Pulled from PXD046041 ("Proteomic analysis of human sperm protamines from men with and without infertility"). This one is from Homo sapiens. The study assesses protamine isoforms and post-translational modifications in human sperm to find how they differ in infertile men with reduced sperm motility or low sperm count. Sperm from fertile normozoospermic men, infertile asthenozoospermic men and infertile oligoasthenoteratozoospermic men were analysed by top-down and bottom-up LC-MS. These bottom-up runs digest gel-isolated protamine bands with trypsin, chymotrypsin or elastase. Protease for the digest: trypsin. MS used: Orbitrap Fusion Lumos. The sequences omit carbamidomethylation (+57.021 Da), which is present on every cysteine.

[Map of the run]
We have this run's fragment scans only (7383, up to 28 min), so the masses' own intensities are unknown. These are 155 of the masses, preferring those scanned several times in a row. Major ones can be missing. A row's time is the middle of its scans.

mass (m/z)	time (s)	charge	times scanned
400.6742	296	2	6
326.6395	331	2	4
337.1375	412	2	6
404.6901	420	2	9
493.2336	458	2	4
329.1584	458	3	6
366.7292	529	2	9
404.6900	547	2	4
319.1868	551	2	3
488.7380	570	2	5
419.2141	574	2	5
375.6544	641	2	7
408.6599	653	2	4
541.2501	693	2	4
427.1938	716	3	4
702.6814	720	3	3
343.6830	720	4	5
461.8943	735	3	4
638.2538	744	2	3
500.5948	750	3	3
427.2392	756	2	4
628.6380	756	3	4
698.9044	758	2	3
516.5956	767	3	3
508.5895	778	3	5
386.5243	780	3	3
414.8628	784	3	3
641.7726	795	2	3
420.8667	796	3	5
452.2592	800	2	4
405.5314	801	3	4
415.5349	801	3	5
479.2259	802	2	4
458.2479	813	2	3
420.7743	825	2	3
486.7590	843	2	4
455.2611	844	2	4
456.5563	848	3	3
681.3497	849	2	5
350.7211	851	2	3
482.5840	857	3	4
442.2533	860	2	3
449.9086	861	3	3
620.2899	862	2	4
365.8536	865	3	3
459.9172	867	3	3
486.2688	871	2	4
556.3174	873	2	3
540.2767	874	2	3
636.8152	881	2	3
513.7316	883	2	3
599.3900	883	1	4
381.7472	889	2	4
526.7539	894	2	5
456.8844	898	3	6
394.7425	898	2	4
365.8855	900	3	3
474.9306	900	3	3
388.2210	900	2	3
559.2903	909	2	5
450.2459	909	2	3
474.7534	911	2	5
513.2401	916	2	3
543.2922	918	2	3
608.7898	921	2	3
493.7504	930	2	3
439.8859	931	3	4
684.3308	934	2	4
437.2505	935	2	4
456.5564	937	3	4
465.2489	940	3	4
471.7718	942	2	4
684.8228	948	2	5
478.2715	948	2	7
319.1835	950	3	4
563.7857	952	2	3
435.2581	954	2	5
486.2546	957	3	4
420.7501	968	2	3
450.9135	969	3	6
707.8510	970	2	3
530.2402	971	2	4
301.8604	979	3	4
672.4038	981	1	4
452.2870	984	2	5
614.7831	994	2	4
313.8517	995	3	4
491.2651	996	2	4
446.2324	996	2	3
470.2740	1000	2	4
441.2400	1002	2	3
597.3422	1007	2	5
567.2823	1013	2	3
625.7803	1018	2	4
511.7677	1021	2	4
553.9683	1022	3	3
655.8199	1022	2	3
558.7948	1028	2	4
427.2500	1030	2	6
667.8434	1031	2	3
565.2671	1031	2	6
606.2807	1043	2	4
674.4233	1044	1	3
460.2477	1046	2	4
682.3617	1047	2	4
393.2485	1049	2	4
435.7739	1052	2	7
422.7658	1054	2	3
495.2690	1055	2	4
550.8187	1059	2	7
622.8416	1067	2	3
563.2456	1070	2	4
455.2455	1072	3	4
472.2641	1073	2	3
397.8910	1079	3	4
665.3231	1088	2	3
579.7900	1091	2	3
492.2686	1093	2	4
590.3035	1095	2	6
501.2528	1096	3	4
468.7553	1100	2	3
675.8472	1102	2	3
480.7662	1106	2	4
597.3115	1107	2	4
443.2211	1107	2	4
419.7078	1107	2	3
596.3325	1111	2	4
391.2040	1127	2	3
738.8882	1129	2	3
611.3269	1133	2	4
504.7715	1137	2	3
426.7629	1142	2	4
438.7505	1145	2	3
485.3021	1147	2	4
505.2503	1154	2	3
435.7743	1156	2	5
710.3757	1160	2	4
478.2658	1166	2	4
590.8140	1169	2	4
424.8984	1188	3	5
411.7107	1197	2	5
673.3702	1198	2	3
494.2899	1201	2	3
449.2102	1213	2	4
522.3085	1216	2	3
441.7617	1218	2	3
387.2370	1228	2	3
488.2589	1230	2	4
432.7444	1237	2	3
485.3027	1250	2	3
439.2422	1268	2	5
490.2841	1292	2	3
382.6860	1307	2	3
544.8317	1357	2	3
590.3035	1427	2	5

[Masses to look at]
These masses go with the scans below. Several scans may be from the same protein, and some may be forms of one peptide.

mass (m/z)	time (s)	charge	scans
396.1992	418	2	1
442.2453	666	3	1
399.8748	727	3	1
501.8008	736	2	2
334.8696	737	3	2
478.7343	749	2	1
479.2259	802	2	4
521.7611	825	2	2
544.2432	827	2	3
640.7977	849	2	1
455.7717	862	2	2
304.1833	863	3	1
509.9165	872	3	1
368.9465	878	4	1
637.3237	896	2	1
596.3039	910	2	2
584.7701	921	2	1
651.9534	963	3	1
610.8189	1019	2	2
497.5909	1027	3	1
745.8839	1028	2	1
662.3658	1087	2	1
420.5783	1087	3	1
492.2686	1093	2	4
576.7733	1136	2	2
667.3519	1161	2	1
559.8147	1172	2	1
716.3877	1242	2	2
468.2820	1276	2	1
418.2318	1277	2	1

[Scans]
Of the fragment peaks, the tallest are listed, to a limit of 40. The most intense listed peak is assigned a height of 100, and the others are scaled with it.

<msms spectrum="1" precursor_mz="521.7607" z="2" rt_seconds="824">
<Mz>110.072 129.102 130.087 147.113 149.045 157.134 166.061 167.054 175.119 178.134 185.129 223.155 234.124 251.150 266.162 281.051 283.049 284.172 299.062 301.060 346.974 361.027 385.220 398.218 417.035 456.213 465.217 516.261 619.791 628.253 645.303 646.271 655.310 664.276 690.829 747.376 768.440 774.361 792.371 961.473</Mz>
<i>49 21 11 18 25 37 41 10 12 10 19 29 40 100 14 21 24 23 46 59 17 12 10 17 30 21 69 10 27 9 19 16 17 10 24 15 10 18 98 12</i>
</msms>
Fragment ions: y1 = 147.113, y2 = 284.172, y3 = 385.220, y4 = 516.261, y5 = 645.303, y6 = 792.371, y7^2+ = 465.217, b2 = 251.150, b3 = 398.218, y1-18 = 129.102, y1-17 = 130.087, y2-18 = 266.162, y6-18 = 774.361, y7-18^2+ = 456.213, a2 = 223.155, imm H = 110.072
Assignment: LHFEMTHK (99%)
From: A-kinase anchor protein 3 (AKAP3, O75969)

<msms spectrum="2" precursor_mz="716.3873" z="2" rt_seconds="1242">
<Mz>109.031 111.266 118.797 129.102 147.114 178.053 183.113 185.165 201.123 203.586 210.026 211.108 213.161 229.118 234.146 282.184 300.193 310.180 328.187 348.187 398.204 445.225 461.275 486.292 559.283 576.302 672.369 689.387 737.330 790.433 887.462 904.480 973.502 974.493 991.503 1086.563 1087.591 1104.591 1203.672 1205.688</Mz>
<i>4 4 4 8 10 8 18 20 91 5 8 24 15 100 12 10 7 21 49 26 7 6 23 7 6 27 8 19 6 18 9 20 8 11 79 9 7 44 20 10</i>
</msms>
Fragment ions: y1 = 147.114, y2 = 234.146, y3 = 348.187, y4 = 461.275, y5 = 576.302, y6 = 689.387, y7 = 790.433, y8 = 904.480, y9 = 991.503, y10 = 1104.591, y11 = 1203.672, b2 = 229.118, b3 = 328.187, y1-18 = 129.102, y5-17 = 559.283, y6-17 = 672.369, y8-17 = 887.462, y9-18 = 973.502, y9-17 = 974.493, y10-18 = 1086.563, b2-18 = 211.108, b3-18 = 310.180, a2 = 201.123, a3 = 300.193, int(VL-28) = 185.165, int(VL) = 213.161
Assignment: EVVLSNTLDLNSK (99%)
From: Coiled-coil domain-containing protein 183 (CCDC183, Q5T5S1)

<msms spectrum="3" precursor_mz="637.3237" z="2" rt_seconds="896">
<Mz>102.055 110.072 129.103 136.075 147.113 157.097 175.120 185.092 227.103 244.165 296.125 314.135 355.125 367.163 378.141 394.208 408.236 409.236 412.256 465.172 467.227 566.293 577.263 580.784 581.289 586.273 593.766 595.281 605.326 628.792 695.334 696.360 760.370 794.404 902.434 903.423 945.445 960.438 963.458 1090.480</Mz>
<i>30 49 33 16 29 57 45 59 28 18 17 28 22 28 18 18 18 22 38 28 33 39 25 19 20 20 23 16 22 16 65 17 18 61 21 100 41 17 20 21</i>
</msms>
Fragment ions: y1 = 147.113, y6 = 760.370, y10^2+ = 580.784, y1-18 = 129.103, prec-64^2+ = 605.326, imm E = 102.055, imm H = 110.072, y10^2+ M+1 = 581.289
Assignment: IGETLHEM(ox)LSK (90%)
From: Fibrous sheath-interacting protein 2 (FSIP2, Q5CZC0)

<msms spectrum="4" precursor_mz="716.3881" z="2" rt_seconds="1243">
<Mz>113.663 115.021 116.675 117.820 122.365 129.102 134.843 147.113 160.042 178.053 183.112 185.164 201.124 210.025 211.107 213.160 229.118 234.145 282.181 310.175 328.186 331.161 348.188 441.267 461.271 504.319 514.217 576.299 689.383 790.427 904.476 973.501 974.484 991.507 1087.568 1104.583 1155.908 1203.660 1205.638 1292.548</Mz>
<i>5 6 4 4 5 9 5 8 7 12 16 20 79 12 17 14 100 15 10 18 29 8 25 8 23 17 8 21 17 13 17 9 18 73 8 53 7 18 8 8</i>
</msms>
Same precursor as scan 2 and at about the same time. Recurring here: that scan's y4, y5, y6, y7, y8, y9, y10 and y11.
Fragment ions: y1 = 147.113, y2 = 234.145, y3 = 348.188, y4 = 461.271, y5 = 576.299, y6 = 689.383, y7 = 790.427, y8 = 904.476, y9 = 991.507, y10 = 1104.583, y11 = 1203.660, b2 = 229.118, b3 = 328.186, b4 = 441.267, y1-18 = 129.102, y3-17 = 331.161, y9-18 = 973.501, y9-17 = 974.484, y10-17 = 1087.568, b2-18 = 211.107, b3-18 = 310.175, a2 = 201.124, int(VL-28) = 185.164, int(VL) = 213.160
Assignment: EVVLSNTLDLNSK (99%)
From: Coiled-coil domain-containing protein 183 (CCDC183, Q5T5S1)

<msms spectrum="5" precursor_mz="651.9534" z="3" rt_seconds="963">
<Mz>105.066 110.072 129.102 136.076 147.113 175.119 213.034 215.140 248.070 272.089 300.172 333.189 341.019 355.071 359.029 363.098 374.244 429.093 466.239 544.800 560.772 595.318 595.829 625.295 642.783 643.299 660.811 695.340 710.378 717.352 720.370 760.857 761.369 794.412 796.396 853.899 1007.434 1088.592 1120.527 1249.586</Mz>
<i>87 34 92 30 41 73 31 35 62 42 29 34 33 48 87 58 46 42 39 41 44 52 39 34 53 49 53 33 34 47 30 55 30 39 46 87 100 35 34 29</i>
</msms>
Fragment ions: y1 = 175.119, y3 = 333.189, y7 = 720.370, y10 = 1007.434, y11 = 1120.527, y11^2+ = 560.772, y12 = 1249.586, y12^2+ = 625.295, y13^2+ = 660.811, y14^2+ = 717.352, y15^2+ = 760.857, y16^2+ = 796.396, y17^2+ = 853.899, b2 = 248.070, b3 = 363.098
Assignment: SCDASLAELGDDKSGDASR (99%)
From: A-kinase anchor protein 3 (AKAP3, O75969)

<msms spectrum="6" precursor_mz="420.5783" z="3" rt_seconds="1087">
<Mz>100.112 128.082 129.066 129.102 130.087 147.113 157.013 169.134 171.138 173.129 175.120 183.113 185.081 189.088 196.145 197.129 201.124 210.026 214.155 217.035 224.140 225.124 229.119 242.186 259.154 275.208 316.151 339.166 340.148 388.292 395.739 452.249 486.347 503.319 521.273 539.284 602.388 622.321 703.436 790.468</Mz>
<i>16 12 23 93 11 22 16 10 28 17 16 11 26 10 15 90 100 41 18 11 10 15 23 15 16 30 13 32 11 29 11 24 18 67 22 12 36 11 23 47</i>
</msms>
Fragment ions: y1 = 147.113, y2 = 275.208, y3 = 388.292, y4 = 503.319, y5 = 602.388, y6 = 703.436, y7 = 790.468, y7^2+ = 395.739, y1-18 = 129.102, y1-17 = 130.087, b2-18 = 224.140, b2-17 = 225.124, b3-18 = 339.166, b3-17 = 340.148, b4-18 = 452.249, b5-18 = 539.284, a2 = 214.155, int(DLS) = 316.151
Assignment: QIDLSTVDLKK (99%)
From: Mesencephalic astrocyte-derived neurotrophic factor (MANF, P55145)

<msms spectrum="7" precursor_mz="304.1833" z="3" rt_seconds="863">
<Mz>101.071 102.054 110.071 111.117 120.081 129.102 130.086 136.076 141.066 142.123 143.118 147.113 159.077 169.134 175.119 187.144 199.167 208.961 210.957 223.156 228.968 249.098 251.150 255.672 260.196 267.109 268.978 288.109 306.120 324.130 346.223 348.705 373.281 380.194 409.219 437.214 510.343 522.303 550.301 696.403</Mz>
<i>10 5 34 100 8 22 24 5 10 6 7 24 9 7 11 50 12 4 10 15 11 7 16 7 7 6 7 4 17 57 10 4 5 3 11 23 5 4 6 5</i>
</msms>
Fragment ions: y1 = 147.113, y2 = 260.196, y3 = 373.281, y3^2+ = 187.144, y4 = 510.343, y4^2+ = 255.672, y6 = 696.403, y6^2+ = 348.705, y1-18 = 129.102, y1-17 = 130.086, int(GEH-18) = 306.120, int(GEH) = 324.130, int(EHI) = 380.194, int(LGEH) = 437.214, imm E = 102.054, imm H = 110.071
Assignment: TLGEHIIK (99%)
From: A-kinase anchor protein 3 (AKAP3, O75969)

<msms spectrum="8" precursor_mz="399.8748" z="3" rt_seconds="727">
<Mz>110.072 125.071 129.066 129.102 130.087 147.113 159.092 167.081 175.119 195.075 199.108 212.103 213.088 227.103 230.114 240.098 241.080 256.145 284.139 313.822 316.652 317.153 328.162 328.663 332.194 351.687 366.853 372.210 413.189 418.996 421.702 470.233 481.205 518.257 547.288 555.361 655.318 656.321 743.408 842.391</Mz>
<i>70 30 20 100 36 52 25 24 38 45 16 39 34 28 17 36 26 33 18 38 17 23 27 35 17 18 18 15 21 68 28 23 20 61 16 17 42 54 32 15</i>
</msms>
Fragment ions: y1 = 175.119, y4 = 547.288, y6 = 743.408, y6^2+ = 372.210, y9^3+ = 366.853
Assignment: VPEQ(deam)PVKEDR (30%)
From: A-kinase anchor protein 3 (AKAP3, O75969), if the peptide is right

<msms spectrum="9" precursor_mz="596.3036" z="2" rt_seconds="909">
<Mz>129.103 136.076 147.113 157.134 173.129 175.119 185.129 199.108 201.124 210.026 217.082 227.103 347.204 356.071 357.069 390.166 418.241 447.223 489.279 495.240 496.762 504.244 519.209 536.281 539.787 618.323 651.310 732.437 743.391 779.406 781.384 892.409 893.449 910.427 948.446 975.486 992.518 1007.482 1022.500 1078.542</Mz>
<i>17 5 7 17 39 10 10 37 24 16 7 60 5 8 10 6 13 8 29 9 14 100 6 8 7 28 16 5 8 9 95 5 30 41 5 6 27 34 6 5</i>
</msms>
Fragment ions: y1 = 175.119, y3 = 347.204, y4 = 418.241, y5 = 489.279, y6 = 618.323, y7 = 781.384, y8 = 910.427, y9 = 1007.482, y9^2+ = 504.244, b2 = 185.129, y8-18 = 892.409, y9-18^2+ = 495.240, a2 = 157.134, int(PE-28) = 199.108, int(PE) = 227.103, int(PEY) = 390.166, int(PEYE) = 519.209, imm Y = 136.076
Assignment: LAPEYEAAATR (99%)
From: Protein disulfide-isomerase A3 (PDIA3, P30101)

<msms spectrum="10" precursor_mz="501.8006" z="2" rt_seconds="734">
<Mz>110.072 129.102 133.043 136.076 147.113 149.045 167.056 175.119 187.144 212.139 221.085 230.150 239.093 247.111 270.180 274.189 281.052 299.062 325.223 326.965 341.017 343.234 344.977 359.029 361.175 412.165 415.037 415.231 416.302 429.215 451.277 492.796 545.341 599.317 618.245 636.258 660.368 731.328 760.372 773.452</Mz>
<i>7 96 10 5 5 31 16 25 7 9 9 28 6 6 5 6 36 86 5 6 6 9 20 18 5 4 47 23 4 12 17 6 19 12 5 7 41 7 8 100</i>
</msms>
Fragment ions: y1 = 175.119, y3 = 416.302, y4 = 545.341, y5 = 660.368, y6 = 773.452, y7^2+ = 451.277, b2 = 230.150, b3 = 343.234, b2-18 = 212.139, b3-18 = 325.223, prec-18^2+ = 492.796
Assignment: TKLDELKR (99%)
From: Nucleobindin-2 (NUCB2, P80303) (or a close relative)

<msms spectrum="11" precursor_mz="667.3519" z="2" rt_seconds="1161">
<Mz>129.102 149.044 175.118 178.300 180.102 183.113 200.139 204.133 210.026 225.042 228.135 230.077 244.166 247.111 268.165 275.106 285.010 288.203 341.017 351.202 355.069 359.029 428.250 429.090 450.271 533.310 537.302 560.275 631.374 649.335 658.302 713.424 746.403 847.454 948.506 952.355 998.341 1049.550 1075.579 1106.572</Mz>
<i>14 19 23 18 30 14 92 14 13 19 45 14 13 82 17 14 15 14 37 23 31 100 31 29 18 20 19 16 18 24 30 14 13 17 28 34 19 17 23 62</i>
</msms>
Fragment ions: y1 = 175.118, y2 = 288.203, y5 = 631.374, y6 = 746.403, y7 = 847.454, y8 = 948.506, y9 = 1049.550, y10 = 1106.572, b2 = 228.135, a2 = 200.139
Assignment: NLGTTTDTLEIR (99%)
From: Fibrous sheath-interacting protein 2 (FSIP2, Q5CZC0)

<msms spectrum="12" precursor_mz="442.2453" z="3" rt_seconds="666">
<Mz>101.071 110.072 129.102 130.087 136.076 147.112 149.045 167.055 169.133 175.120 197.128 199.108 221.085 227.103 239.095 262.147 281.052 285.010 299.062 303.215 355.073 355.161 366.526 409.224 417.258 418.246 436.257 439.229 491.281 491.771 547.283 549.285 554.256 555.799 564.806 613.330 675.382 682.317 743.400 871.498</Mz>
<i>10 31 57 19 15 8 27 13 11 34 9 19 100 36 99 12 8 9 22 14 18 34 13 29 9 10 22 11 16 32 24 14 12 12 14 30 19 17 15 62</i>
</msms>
Fragment ions: y1 = 147.112, y2 = 303.215, y3 = 418.246, y4 = 547.283, y5 = 675.382, y7 = 871.498, y7^2+ = 436.257, y9^2+ = 564.806, y10^2+ = 613.330, y10^3+ = 409.224, b2 = 197.128, y1-18 = 129.102, y1-17 = 130.087, y8-18^2+ = 491.281, y8-17^2+ = 491.771, y9-18^2+ = 555.799, a2 = 169.133, int(PEQ) = 355.161, imm Q = 101.071
Assignment: VPEQPVKEDRK (99%)
From: A-kinase anchor protein 3 (AKAP3, O75969)

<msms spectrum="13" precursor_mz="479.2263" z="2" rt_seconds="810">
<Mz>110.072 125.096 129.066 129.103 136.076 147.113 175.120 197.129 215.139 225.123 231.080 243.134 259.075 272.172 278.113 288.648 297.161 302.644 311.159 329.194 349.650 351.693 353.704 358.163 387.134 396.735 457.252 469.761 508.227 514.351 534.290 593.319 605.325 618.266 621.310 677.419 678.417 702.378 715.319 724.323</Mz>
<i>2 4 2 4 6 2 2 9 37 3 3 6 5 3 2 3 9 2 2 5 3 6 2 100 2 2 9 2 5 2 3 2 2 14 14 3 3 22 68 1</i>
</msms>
Fragment ions: y1 = 175.120, y2 = 272.172, y3 = 329.194, y5 = 618.266, y6 = 715.319, y6^2+ = 358.163, b2 = 243.134, y6-17^2+ = 349.650, b2-18 = 225.123, a2 = 215.139, int(PCQ(deam)) = 387.134
Assignment: EIPCQ(deam)GPR (98%)
From: A-kinase anchor protein 3 (AKAP3, O75969)

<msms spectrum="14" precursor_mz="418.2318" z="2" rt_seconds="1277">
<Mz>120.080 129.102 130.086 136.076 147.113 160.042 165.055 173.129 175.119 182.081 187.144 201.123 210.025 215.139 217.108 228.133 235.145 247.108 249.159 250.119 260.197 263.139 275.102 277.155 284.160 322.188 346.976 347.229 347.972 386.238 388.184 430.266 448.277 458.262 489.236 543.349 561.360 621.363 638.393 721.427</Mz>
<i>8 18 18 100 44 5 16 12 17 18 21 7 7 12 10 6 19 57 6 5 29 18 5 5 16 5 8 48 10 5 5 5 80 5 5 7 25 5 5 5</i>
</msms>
Fragment ions: y1 = 147.113, y2 = 260.197, y3 = 347.229, y4 = 448.277, y5 = 561.360, b2 = 275.102, b3 = 388.184, b4 = 489.236, y1-18 = 129.102, y1-17 = 130.086, y4-18 = 430.266, y5-18 = 543.349, a2 = 247.108, int(SL-28) = 173.129, int(LT-28) = 187.144, int(SL) = 201.123, int(LT) = 215.139, int(YL-28) = 249.159, int(YL) = 277.155, imm Y = 136.076
Assignment: (pyro)-QYLTSLK (99%)
From: Fibrous sheath-interacting protein 2 (FSIP2, Q5CZC0)

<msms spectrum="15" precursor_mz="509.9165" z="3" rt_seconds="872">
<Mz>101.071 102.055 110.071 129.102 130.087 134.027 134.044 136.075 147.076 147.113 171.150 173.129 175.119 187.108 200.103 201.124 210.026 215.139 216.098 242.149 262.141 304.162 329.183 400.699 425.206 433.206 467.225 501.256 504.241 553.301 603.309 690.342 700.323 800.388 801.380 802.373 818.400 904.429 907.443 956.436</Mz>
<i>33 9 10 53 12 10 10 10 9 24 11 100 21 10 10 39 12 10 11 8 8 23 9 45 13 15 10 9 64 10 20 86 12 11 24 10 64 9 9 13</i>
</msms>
Fragment ions: y1 = 147.113, y2 = 262.141, y3 = 425.206, y4 = 553.301, y11^2+ = 700.323, y11^3+ = 467.225, y1-18 = 129.102, y1-17 = 130.087, prec-17^3+ = 504.241, imm E = 102.055, imm Y = 136.075
Assignment: KDSQ(deam)ICELKYDK (55%)
From: Mesencephalic astrocyte-derived neurotrophic factor (MANF, P55145), if the peptide is right

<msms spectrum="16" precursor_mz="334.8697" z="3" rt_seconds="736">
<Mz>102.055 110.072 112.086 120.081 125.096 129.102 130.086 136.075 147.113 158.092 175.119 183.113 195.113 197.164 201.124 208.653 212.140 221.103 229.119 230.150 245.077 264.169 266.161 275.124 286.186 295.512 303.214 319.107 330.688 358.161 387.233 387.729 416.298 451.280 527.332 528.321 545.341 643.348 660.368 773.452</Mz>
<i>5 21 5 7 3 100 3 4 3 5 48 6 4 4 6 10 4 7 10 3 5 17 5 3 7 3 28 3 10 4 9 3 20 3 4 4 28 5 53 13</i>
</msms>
The same neutral mass as scan 10, in a different charge state and at about the same time. Recurring here: that scan's b2, y1, y3, y4, y5, y6 and y7^2+.
Fragment ions: y1 = 175.119, y2 = 303.214, y3 = 416.298, y3^2+ = 208.653, y4 = 545.341, y5 = 660.368, y5^2+ = 330.688, y6 = 773.452, y6^2+ = 387.233, y7^2+ = 451.280, b2 = 230.150, y1-17 = 158.092, y2-17 = 286.186, y4-18 = 527.332, y4-18^2+ = 264.169, y5-17 = 643.348, b2-18 = 212.140, int(LD-28) = 201.124, int(LD) = 229.119, int(DE) = 245.077, int(LDE) = 358.161, imm E = 102.055, imm R-17 = 112.086
Assignment: TKLDELKR (99%)
From: Nucleobindin-2 (NUCB2, P80303) (or a close relative)

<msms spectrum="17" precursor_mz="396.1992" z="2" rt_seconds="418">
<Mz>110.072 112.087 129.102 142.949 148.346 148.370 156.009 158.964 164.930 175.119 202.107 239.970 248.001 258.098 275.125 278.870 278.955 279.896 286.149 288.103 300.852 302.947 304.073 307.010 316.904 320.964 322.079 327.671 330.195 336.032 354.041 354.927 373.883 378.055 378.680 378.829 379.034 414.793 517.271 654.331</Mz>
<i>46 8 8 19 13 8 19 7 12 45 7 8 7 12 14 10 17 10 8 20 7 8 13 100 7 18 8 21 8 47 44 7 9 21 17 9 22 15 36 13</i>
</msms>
Fragment ions: y1 = 175.119, y5 = 517.271, y6 = 654.331, y6^2+ = 327.671, b2 = 275.125, imm H = 110.072, imm R-17 = 112.087
Assignment: HHGAVDR (90%)
From: Receptor expression-enhancing protein 6 (REEP6, Q96HR9)

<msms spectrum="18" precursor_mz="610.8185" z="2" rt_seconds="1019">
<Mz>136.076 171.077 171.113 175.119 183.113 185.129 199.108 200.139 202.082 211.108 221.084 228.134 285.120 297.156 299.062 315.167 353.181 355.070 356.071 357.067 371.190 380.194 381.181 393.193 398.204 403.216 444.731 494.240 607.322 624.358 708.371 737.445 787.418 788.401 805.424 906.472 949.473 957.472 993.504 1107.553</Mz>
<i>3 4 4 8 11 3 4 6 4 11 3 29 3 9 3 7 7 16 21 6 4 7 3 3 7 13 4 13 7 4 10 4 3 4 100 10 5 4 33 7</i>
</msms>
Fragment ions: y1 = 175.119, y3 = 393.193, y4 = 494.240, y5 = 607.322, y6 = 708.371, y7 = 805.424, y7^2+ = 403.216, y8 = 906.472, y9 = 993.504, y10 = 1107.553, b2 = 228.134, b3 = 315.167, y7-18 = 787.418, y7-17 = 788.401, y8-18^2+ = 444.731, b2-17 = 211.108, b3-18 = 297.156, b4-18 = 398.204, a2 = 200.139, int(TP-28) = 171.113, int(TP) = 199.108, int(NS) = 202.082
Assignment: LNSTPTITSMR (99%)
From: Cilia- and flagella-associated protein 276 (CFAP276, Q5T5A4)

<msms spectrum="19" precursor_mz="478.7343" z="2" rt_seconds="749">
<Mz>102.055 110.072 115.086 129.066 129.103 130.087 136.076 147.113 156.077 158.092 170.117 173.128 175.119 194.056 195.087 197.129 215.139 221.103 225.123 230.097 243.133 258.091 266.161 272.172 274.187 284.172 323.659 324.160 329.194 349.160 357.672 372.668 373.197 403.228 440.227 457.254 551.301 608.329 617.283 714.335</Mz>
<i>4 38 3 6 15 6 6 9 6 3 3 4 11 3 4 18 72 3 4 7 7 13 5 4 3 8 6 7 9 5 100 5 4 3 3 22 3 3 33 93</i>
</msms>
Compared with scan 13, the neutral mass is about 0.98 Da lighter. The peaks in common include scan 13's b2, y1, y2 and y3. Shifted by that mass, divided by the ion's charge: that scan's y5 to 617.283, y6 to 714.335, y6^2+ to 357.672.
Fragment ions: y1 = 175.119, y2 = 272.172, y3 = 329.194, y4 = 457.254, y5 = 617.283, y6 = 714.335, y6^2+ = 357.672, b2 = 243.133, y1-17 = 158.092, y4-17 = 440.227, y6-17^2+ = 349.160, b2-18 = 225.123, a1 = 102.055, a2 = 215.139, int(PC-28) = 230.097, int(PC) = 258.091
Assignment: EIPCQGPR (99%)
From: A-kinase anchor protein 3 (AKAP3, O75969)

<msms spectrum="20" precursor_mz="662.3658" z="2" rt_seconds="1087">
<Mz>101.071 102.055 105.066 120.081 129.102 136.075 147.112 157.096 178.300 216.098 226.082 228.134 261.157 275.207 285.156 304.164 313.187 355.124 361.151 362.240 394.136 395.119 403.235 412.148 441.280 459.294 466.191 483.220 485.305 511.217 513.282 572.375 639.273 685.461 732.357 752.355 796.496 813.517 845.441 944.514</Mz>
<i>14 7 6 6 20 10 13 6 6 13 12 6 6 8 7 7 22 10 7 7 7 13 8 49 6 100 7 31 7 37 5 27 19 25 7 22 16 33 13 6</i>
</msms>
Fragment ions: y1 = 147.112, y2 = 275.207, y3 = 362.240, y4 = 459.294, y5 = 572.375, y6 = 685.461, y7 = 813.517, y9^2+ = 485.305, b2 = 226.082, b3 = 355.124, b4 = 412.148, b5 = 511.217, b6 = 639.273, b7 = 752.355, y1-18 = 129.102, y4-18 = 441.280, y7-17 = 796.496, b4-18 = 394.136, b4-17 = 395.119, a5 = 483.220, int(GV) = 157.096, int(VQ) = 228.134, int(GVQ) = 285.156, int(PSK) = 313.187, imm Q = 101.071, imm E = 102.055
Assignment: (pyro)-QNEGVQLLPSKK (99%)
From: Spermatogenesis-associated protein 31C1 (SPATA31C1, P0DKV0) (or a close relative)

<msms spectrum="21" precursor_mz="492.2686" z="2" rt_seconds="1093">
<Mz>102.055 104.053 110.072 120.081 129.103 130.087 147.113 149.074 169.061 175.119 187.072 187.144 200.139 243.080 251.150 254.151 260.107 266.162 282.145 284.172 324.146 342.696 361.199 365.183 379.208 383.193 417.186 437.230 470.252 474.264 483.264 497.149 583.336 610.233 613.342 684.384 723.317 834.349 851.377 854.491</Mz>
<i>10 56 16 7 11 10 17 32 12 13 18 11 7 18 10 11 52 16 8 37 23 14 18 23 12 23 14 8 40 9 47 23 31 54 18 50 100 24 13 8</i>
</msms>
Fragment ions: y1 = 147.113, y2 = 284.172, y3 = 470.252, y4 = 583.336, y5 = 684.384, y5^2+ = 342.696, y7 = 854.491, b2 = 187.072, y1-18 = 129.103, y1-17 = 130.087, y2-18 = 266.162, b2-18 = 169.061, b3-18 = 282.145, b4-18 = 383.193, a1 = 102.055, prec-18^2+ = 483.264, int(LWH) = 437.230, imm H = 110.072
Assignment: EGLTLWHK (99%)
From: A-kinase anchor protein 3 (AKAP3, O75969)

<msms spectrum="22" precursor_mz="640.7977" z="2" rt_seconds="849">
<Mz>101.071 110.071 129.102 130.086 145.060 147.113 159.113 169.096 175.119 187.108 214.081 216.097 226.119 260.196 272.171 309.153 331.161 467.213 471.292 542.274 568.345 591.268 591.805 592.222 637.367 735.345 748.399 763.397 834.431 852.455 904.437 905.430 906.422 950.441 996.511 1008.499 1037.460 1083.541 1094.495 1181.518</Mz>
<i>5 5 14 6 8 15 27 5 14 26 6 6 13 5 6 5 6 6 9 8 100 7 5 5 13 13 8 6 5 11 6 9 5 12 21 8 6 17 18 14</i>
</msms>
Fragment ions: y1 = 147.113, y2 = 260.196, y4 = 471.292, y5 = 568.345, y6 = 735.345, y8 = 950.441, y9 = 1037.460, y10 = 1094.495, y11 = 1181.518, y11^2+ = 591.268, b2 = 187.108, b4 = 331.161, y1-18 = 129.102, y1-17 = 130.086, y6-98 = 637.367, y8-98 = 852.455, y8-17^2+ = 467.213, y10-98 = 996.511, y11-98 = 1083.541, y11-98^2+ = 542.274, b2-18 = 169.096, b3-18 = 226.119, a2 = 159.113, prec-98^2+ = 591.805, int(SG) = 145.060, int(SQ) = 216.097, imm Q = 101.071
Assignment: VSGSSQS(ph)PPNLK (99%)
From: A-kinase anchor protein 3 (AKAP3, O75969)

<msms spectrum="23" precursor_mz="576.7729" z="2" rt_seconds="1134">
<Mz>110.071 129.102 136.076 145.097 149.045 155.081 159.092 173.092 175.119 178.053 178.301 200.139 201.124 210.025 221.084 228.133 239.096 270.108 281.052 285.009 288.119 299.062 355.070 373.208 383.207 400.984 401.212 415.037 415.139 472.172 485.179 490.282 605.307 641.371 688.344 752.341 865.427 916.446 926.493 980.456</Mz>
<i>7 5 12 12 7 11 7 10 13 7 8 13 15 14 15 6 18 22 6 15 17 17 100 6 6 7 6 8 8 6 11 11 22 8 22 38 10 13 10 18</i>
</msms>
Fragment ions: y1 = 175.119, y4 = 490.282, y5 = 605.307, y6 = 752.341, y7 = 865.427, y8 = 980.456, b2 = 173.092, b3 = 288.119, y6-64 = 688.344, b2-18 = 155.081, b3-18 = 270.108, a2 = 145.097
Assignment: ATDIM(ox)DAMLR (99%)
From: A-kinase anchor protein 3 (AKAP3, O75969)

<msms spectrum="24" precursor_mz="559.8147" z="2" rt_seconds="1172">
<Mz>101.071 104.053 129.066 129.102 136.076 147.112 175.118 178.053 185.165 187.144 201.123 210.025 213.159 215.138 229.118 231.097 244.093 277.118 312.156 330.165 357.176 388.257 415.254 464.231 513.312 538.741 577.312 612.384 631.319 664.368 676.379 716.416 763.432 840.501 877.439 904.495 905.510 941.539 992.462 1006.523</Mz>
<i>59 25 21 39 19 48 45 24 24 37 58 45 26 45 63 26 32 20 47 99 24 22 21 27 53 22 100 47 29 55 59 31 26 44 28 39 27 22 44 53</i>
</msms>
Fragment ions: y1 = 175.118, y4 = 464.231, y5 = 577.312, y6 = 676.379, y8 = 904.495, b2 = 215.138, b3 = 330.165, y5-64 = 513.312, y6-64 = 612.384, y9-64 = 941.539, b3-18 = 312.156, a2 = 187.144, imm M = 104.053
Assignment: LTN(deam)LVIAM(ox)AR (99%)
From: A-kinase anchor protein 3 (AKAP3, O75969)

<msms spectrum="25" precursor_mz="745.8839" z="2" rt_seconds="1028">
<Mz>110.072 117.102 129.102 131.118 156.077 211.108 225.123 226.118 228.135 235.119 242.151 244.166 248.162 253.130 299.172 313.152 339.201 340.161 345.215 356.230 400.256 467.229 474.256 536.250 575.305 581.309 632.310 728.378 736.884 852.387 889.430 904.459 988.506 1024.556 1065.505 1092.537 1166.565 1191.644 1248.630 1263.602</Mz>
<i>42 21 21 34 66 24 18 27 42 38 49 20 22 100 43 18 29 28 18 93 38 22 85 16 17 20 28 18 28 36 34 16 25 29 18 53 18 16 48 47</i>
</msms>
Fragment ions: y1 = 156.077, y2 = 253.130, y3 = 340.161, y10 = 1024.556, y11^2+ = 581.309, b4 = 467.229, y2-18 = 235.119, b5-18 = 536.250, prec-18^2+ = 736.884, int(IQG) = 299.172, imm H = 110.072
Assignment: ESIHSIQGSIVSPH (80%)
From: Cilia- and flagella-associated protein 276 (CFAP276, Q5T5A4), if the peptide is right

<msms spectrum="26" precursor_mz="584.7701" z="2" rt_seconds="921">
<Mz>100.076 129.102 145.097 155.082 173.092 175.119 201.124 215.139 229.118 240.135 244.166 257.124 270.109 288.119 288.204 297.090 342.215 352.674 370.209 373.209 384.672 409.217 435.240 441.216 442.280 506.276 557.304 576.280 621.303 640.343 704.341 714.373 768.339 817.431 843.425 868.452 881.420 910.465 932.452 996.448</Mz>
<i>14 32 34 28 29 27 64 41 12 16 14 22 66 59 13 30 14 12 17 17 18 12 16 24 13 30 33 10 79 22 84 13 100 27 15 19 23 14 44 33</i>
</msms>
Compared with scan 23, this peptide measures about 15.99 Da heavier. Recurring here: that scan's b2, b3 and y1. Moved by the same mass: scan 23's y4 to 506.276, y5 to 621.303, y6 to 768.339, y7 to 881.420, y8 to 996.448.
Fragment ions: y1 = 175.119, y2 = 288.204, y3 = 435.240, y4 = 506.276, y5 = 621.303, y6 = 768.339, y6^2+ = 384.672, y7 = 881.420, y7^2+ = 441.216, y8 = 996.448, b2 = 173.092, b3 = 288.119, y4-64 = 442.280, y5-64 = 557.304, y6-64 = 704.341, y6-64^2+ = 352.674, y7-64^2+ = 409.217, y8-64 = 932.452, b2-18 = 155.082, b3-18 = 270.109, a2 = 145.097, int(DI-28) = 201.124, int(DI) = 229.118
Assignment: ATDIM(ox)DAM(ox)LR (99%)
From: A-kinase anchor protein 3 (AKAP3, O75969)

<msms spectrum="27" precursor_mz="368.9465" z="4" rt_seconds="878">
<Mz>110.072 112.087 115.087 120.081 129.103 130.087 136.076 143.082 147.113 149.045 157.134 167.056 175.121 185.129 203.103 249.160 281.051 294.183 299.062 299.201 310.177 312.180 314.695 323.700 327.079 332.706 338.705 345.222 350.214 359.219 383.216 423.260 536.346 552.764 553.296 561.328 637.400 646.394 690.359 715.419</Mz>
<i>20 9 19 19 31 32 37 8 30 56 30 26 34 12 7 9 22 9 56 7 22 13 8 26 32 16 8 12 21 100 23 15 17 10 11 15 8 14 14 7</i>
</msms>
Fragment ions: y1 = 147.113, y2 = 294.183, y5 = 553.296, y6 = 690.359, y9^2+ = 552.764, b2 = 185.129, y1-18 = 129.103, y1-17 = 130.087, a2 = 157.134, imm H = 110.072, imm F = 120.081, imm Y = 136.076
Assignment: LAALYNHHTGTFK (99%)
From: Cilia- and flagella-associated protein 276 (CFAP276, Q5T5A4)

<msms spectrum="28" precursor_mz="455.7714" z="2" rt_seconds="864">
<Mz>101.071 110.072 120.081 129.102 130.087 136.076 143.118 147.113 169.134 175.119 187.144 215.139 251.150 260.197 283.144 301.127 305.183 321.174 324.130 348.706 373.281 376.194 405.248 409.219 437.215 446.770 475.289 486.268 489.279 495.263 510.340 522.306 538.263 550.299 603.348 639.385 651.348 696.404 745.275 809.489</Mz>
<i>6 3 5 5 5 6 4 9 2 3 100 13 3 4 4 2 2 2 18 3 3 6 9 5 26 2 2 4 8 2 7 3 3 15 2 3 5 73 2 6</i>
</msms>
The same neutral mass as scan 7, at another charge and at about the same time. The peaks in common include scan 7's y1, y2, y3, y4, y6 and y6^2+.
Fragment ions: y1 = 147.113, y2 = 260.197, y3 = 373.281, y4 = 510.340, y5 = 639.385, y6 = 696.404, y6^2+ = 348.706, y7 = 809.489, y7^2+ = 405.248, b2 = 215.139, b5 = 538.263, b6 = 651.348, y1-18 = 129.102, y1-17 = 130.087, a2 = 187.144, prec-18^2+ = 446.770, int(HI) = 251.150, int(GEH) = 324.130, int(LGEH) = 437.215, imm H = 110.072
Assignment: TLGEHIIK (99%)
From: A-kinase anchor protein 3 (AKAP3, O75969)

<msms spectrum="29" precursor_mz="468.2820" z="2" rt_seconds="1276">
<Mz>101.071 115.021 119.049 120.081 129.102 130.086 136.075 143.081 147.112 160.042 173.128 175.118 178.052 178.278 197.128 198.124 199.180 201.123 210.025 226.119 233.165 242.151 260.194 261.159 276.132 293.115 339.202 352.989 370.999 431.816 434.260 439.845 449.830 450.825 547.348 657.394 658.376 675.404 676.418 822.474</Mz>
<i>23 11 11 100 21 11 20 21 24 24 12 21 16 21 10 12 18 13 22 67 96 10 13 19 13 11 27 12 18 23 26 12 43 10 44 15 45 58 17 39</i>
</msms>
Fragment ions: y1 = 147.112, y2 = 260.194, y4 = 434.260, y5 = 547.348, y6 = 675.404, y7 = 822.474, b2 = 261.159, y1-18 = 129.102, y1-17 = 130.086, y6-18 = 657.394, y6-17 = 658.376, a2 = 233.165, int(LS-28) = 173.128, int(LS) = 201.123, int(QL) = 242.151, int(FQ) = 276.132, imm Q = 101.071, imm F = 120.081
Assignment: LFQLSSLK (99%)
From: Fibrous sheath-interacting protein 2 (FSIP2, Q5CZC0)

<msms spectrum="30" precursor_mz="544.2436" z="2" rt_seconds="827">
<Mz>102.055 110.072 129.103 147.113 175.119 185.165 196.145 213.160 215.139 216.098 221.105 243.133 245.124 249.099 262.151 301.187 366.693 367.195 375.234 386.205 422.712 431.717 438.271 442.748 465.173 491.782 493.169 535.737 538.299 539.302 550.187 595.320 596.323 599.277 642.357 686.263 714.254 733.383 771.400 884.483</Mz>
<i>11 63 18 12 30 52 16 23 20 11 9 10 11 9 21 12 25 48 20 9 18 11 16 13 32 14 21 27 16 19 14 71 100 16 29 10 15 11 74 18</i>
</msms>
Fragment ions: y1 = 175.119, y2 = 262.151, y3 = 375.234, y4 = 538.299, y5 = 595.320, y6^2+ = 366.693, b4 = 493.169, b5 = 550.187, y2-17 = 245.124, a4 = 465.173, prec-17^2+ = 535.737, imm E = 102.055, imm H = 110.072
Assignment: (pyro)-QDEHGYISR (99%)
From: Heat shock protein beta-1 (HSPB1, P04792)

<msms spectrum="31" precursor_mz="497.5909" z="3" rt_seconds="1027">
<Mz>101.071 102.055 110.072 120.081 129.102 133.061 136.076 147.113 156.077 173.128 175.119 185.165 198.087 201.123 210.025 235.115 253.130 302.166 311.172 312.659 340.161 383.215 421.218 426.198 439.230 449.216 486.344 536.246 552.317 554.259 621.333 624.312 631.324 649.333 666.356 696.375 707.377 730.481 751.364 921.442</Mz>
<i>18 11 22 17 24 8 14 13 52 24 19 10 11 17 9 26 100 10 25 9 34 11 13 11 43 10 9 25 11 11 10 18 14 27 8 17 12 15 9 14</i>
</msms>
Fragment ions: y1 = 156.077, y2 = 253.130, y3 = 340.161, y4 = 439.230, y5 = 552.317, y7 = 696.375, b5 = 554.259, y4-18 = 421.218, y6-18 = 621.333, y6-18^2+ = 311.172, b4-18 = 449.216, b5-18 = 536.246, b6-18 = 649.333, b9-18 = 921.442, a1 = 102.055, a3 = 302.166, int(SI-28) = 173.128, int(SI) = 201.123, imm Q = 101.071, imm H = 110.072
Assignment: ESIHSIQGSIVSPH (99%)
From: Cilia- and flagella-associated protein 276 (CFAP276, Q5T5A4)

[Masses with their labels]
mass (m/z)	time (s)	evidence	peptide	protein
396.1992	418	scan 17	HHGAVDR	REEP6
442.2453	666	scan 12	VPEQPVKEDRK	AKAP3
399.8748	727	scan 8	VPEQ(deam)PVKEDR (only a guess)	AKAP3, if the peptide is right
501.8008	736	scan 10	TKLDELKR	NUCB2 (or a close relative)
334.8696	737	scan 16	TKLDELKR	NUCB2 (or a close relative)
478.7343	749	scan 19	EIPCQGPR	AKAP3
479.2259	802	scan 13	EIPCQ(deam)GPR	AKAP3
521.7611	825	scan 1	LHFEMTHK	AKAP3
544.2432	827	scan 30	(pyro)-QDEHGYISR	HSPB1
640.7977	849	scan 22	VSGSSQS(ph)PPNLK	AKAP3
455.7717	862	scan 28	TLGEHIIK	AKAP3
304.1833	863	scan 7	TLGEHIIK	AKAP3
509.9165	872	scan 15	KDSQ(deam)ICELKYDK (uncertain)	MANF, if the peptide is right
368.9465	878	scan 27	LAALYNHHTGTFK	CFAP276
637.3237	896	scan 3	IGETLHEM(ox)LSK	FSIP2
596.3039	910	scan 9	LAPEYEAAATR	PDIA3
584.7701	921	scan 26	ATDIM(ox)DAM(ox)LR	AKAP3
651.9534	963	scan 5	SCDASLAELGDDKSGDASR	AKAP3
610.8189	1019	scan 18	LNSTPTITSMR	CFAP276
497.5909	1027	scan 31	ESIHSIQGSIVSPH	CFAP276
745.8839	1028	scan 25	ESIHSIQGSIVSPH (uncertain)	CFAP276, if the peptide is right
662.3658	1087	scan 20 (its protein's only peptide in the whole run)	(pyro)-QNEGVQLLPSKK	SPATA31C1 (or a close relative) (rests on one peptide)
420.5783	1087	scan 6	QIDLSTVDLKK	MANF
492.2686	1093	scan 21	EGLTLWHK	AKAP3
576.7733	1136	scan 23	ATDIM(ox)DAMLR	AKAP3
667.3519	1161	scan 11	NLGTTTDTLEIR	FSIP2
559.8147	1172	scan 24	LTN(deam)LVIAM(ox)AR	AKAP3
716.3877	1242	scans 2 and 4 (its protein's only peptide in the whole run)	EVVLSNTLDLNSK	CCDC183 (rests on one peptide)
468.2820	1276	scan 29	LFQLSSLK	FSIP2
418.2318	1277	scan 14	(pyro)-QYLTSLK	FSIP2

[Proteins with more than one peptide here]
- Scans 1, 5, 7, 12, 13, 19, 21, 22, 23, 24, 26 and 28: 9 peptides of A-kinase anchor protein 3 (AKAP3, O75969). These scans cover residues 97-112, 131-140, 202-213, 370-379, 448-463, 617-627 and 687-705 of its 853 residues. Scan 8 may belong here too.
- Scans 3, 11, 14 and 29: 4 peptides of Fibrous sheath-interacting protein 2 (FSIP2, Q5CZC0). These scans cover residues 142-148, 1436-1446, 5626-5633 and 5637-5648 of its 6907 residues.
- Scans 18, 27 and 31: 3 peptides of Cilia- and flagella-associated protein 276 (CFAP276, Q5T5A4). These scans cover residues 47-57, 76-88 and 137-150 of its 169 residues. Scan 25 may belong here too.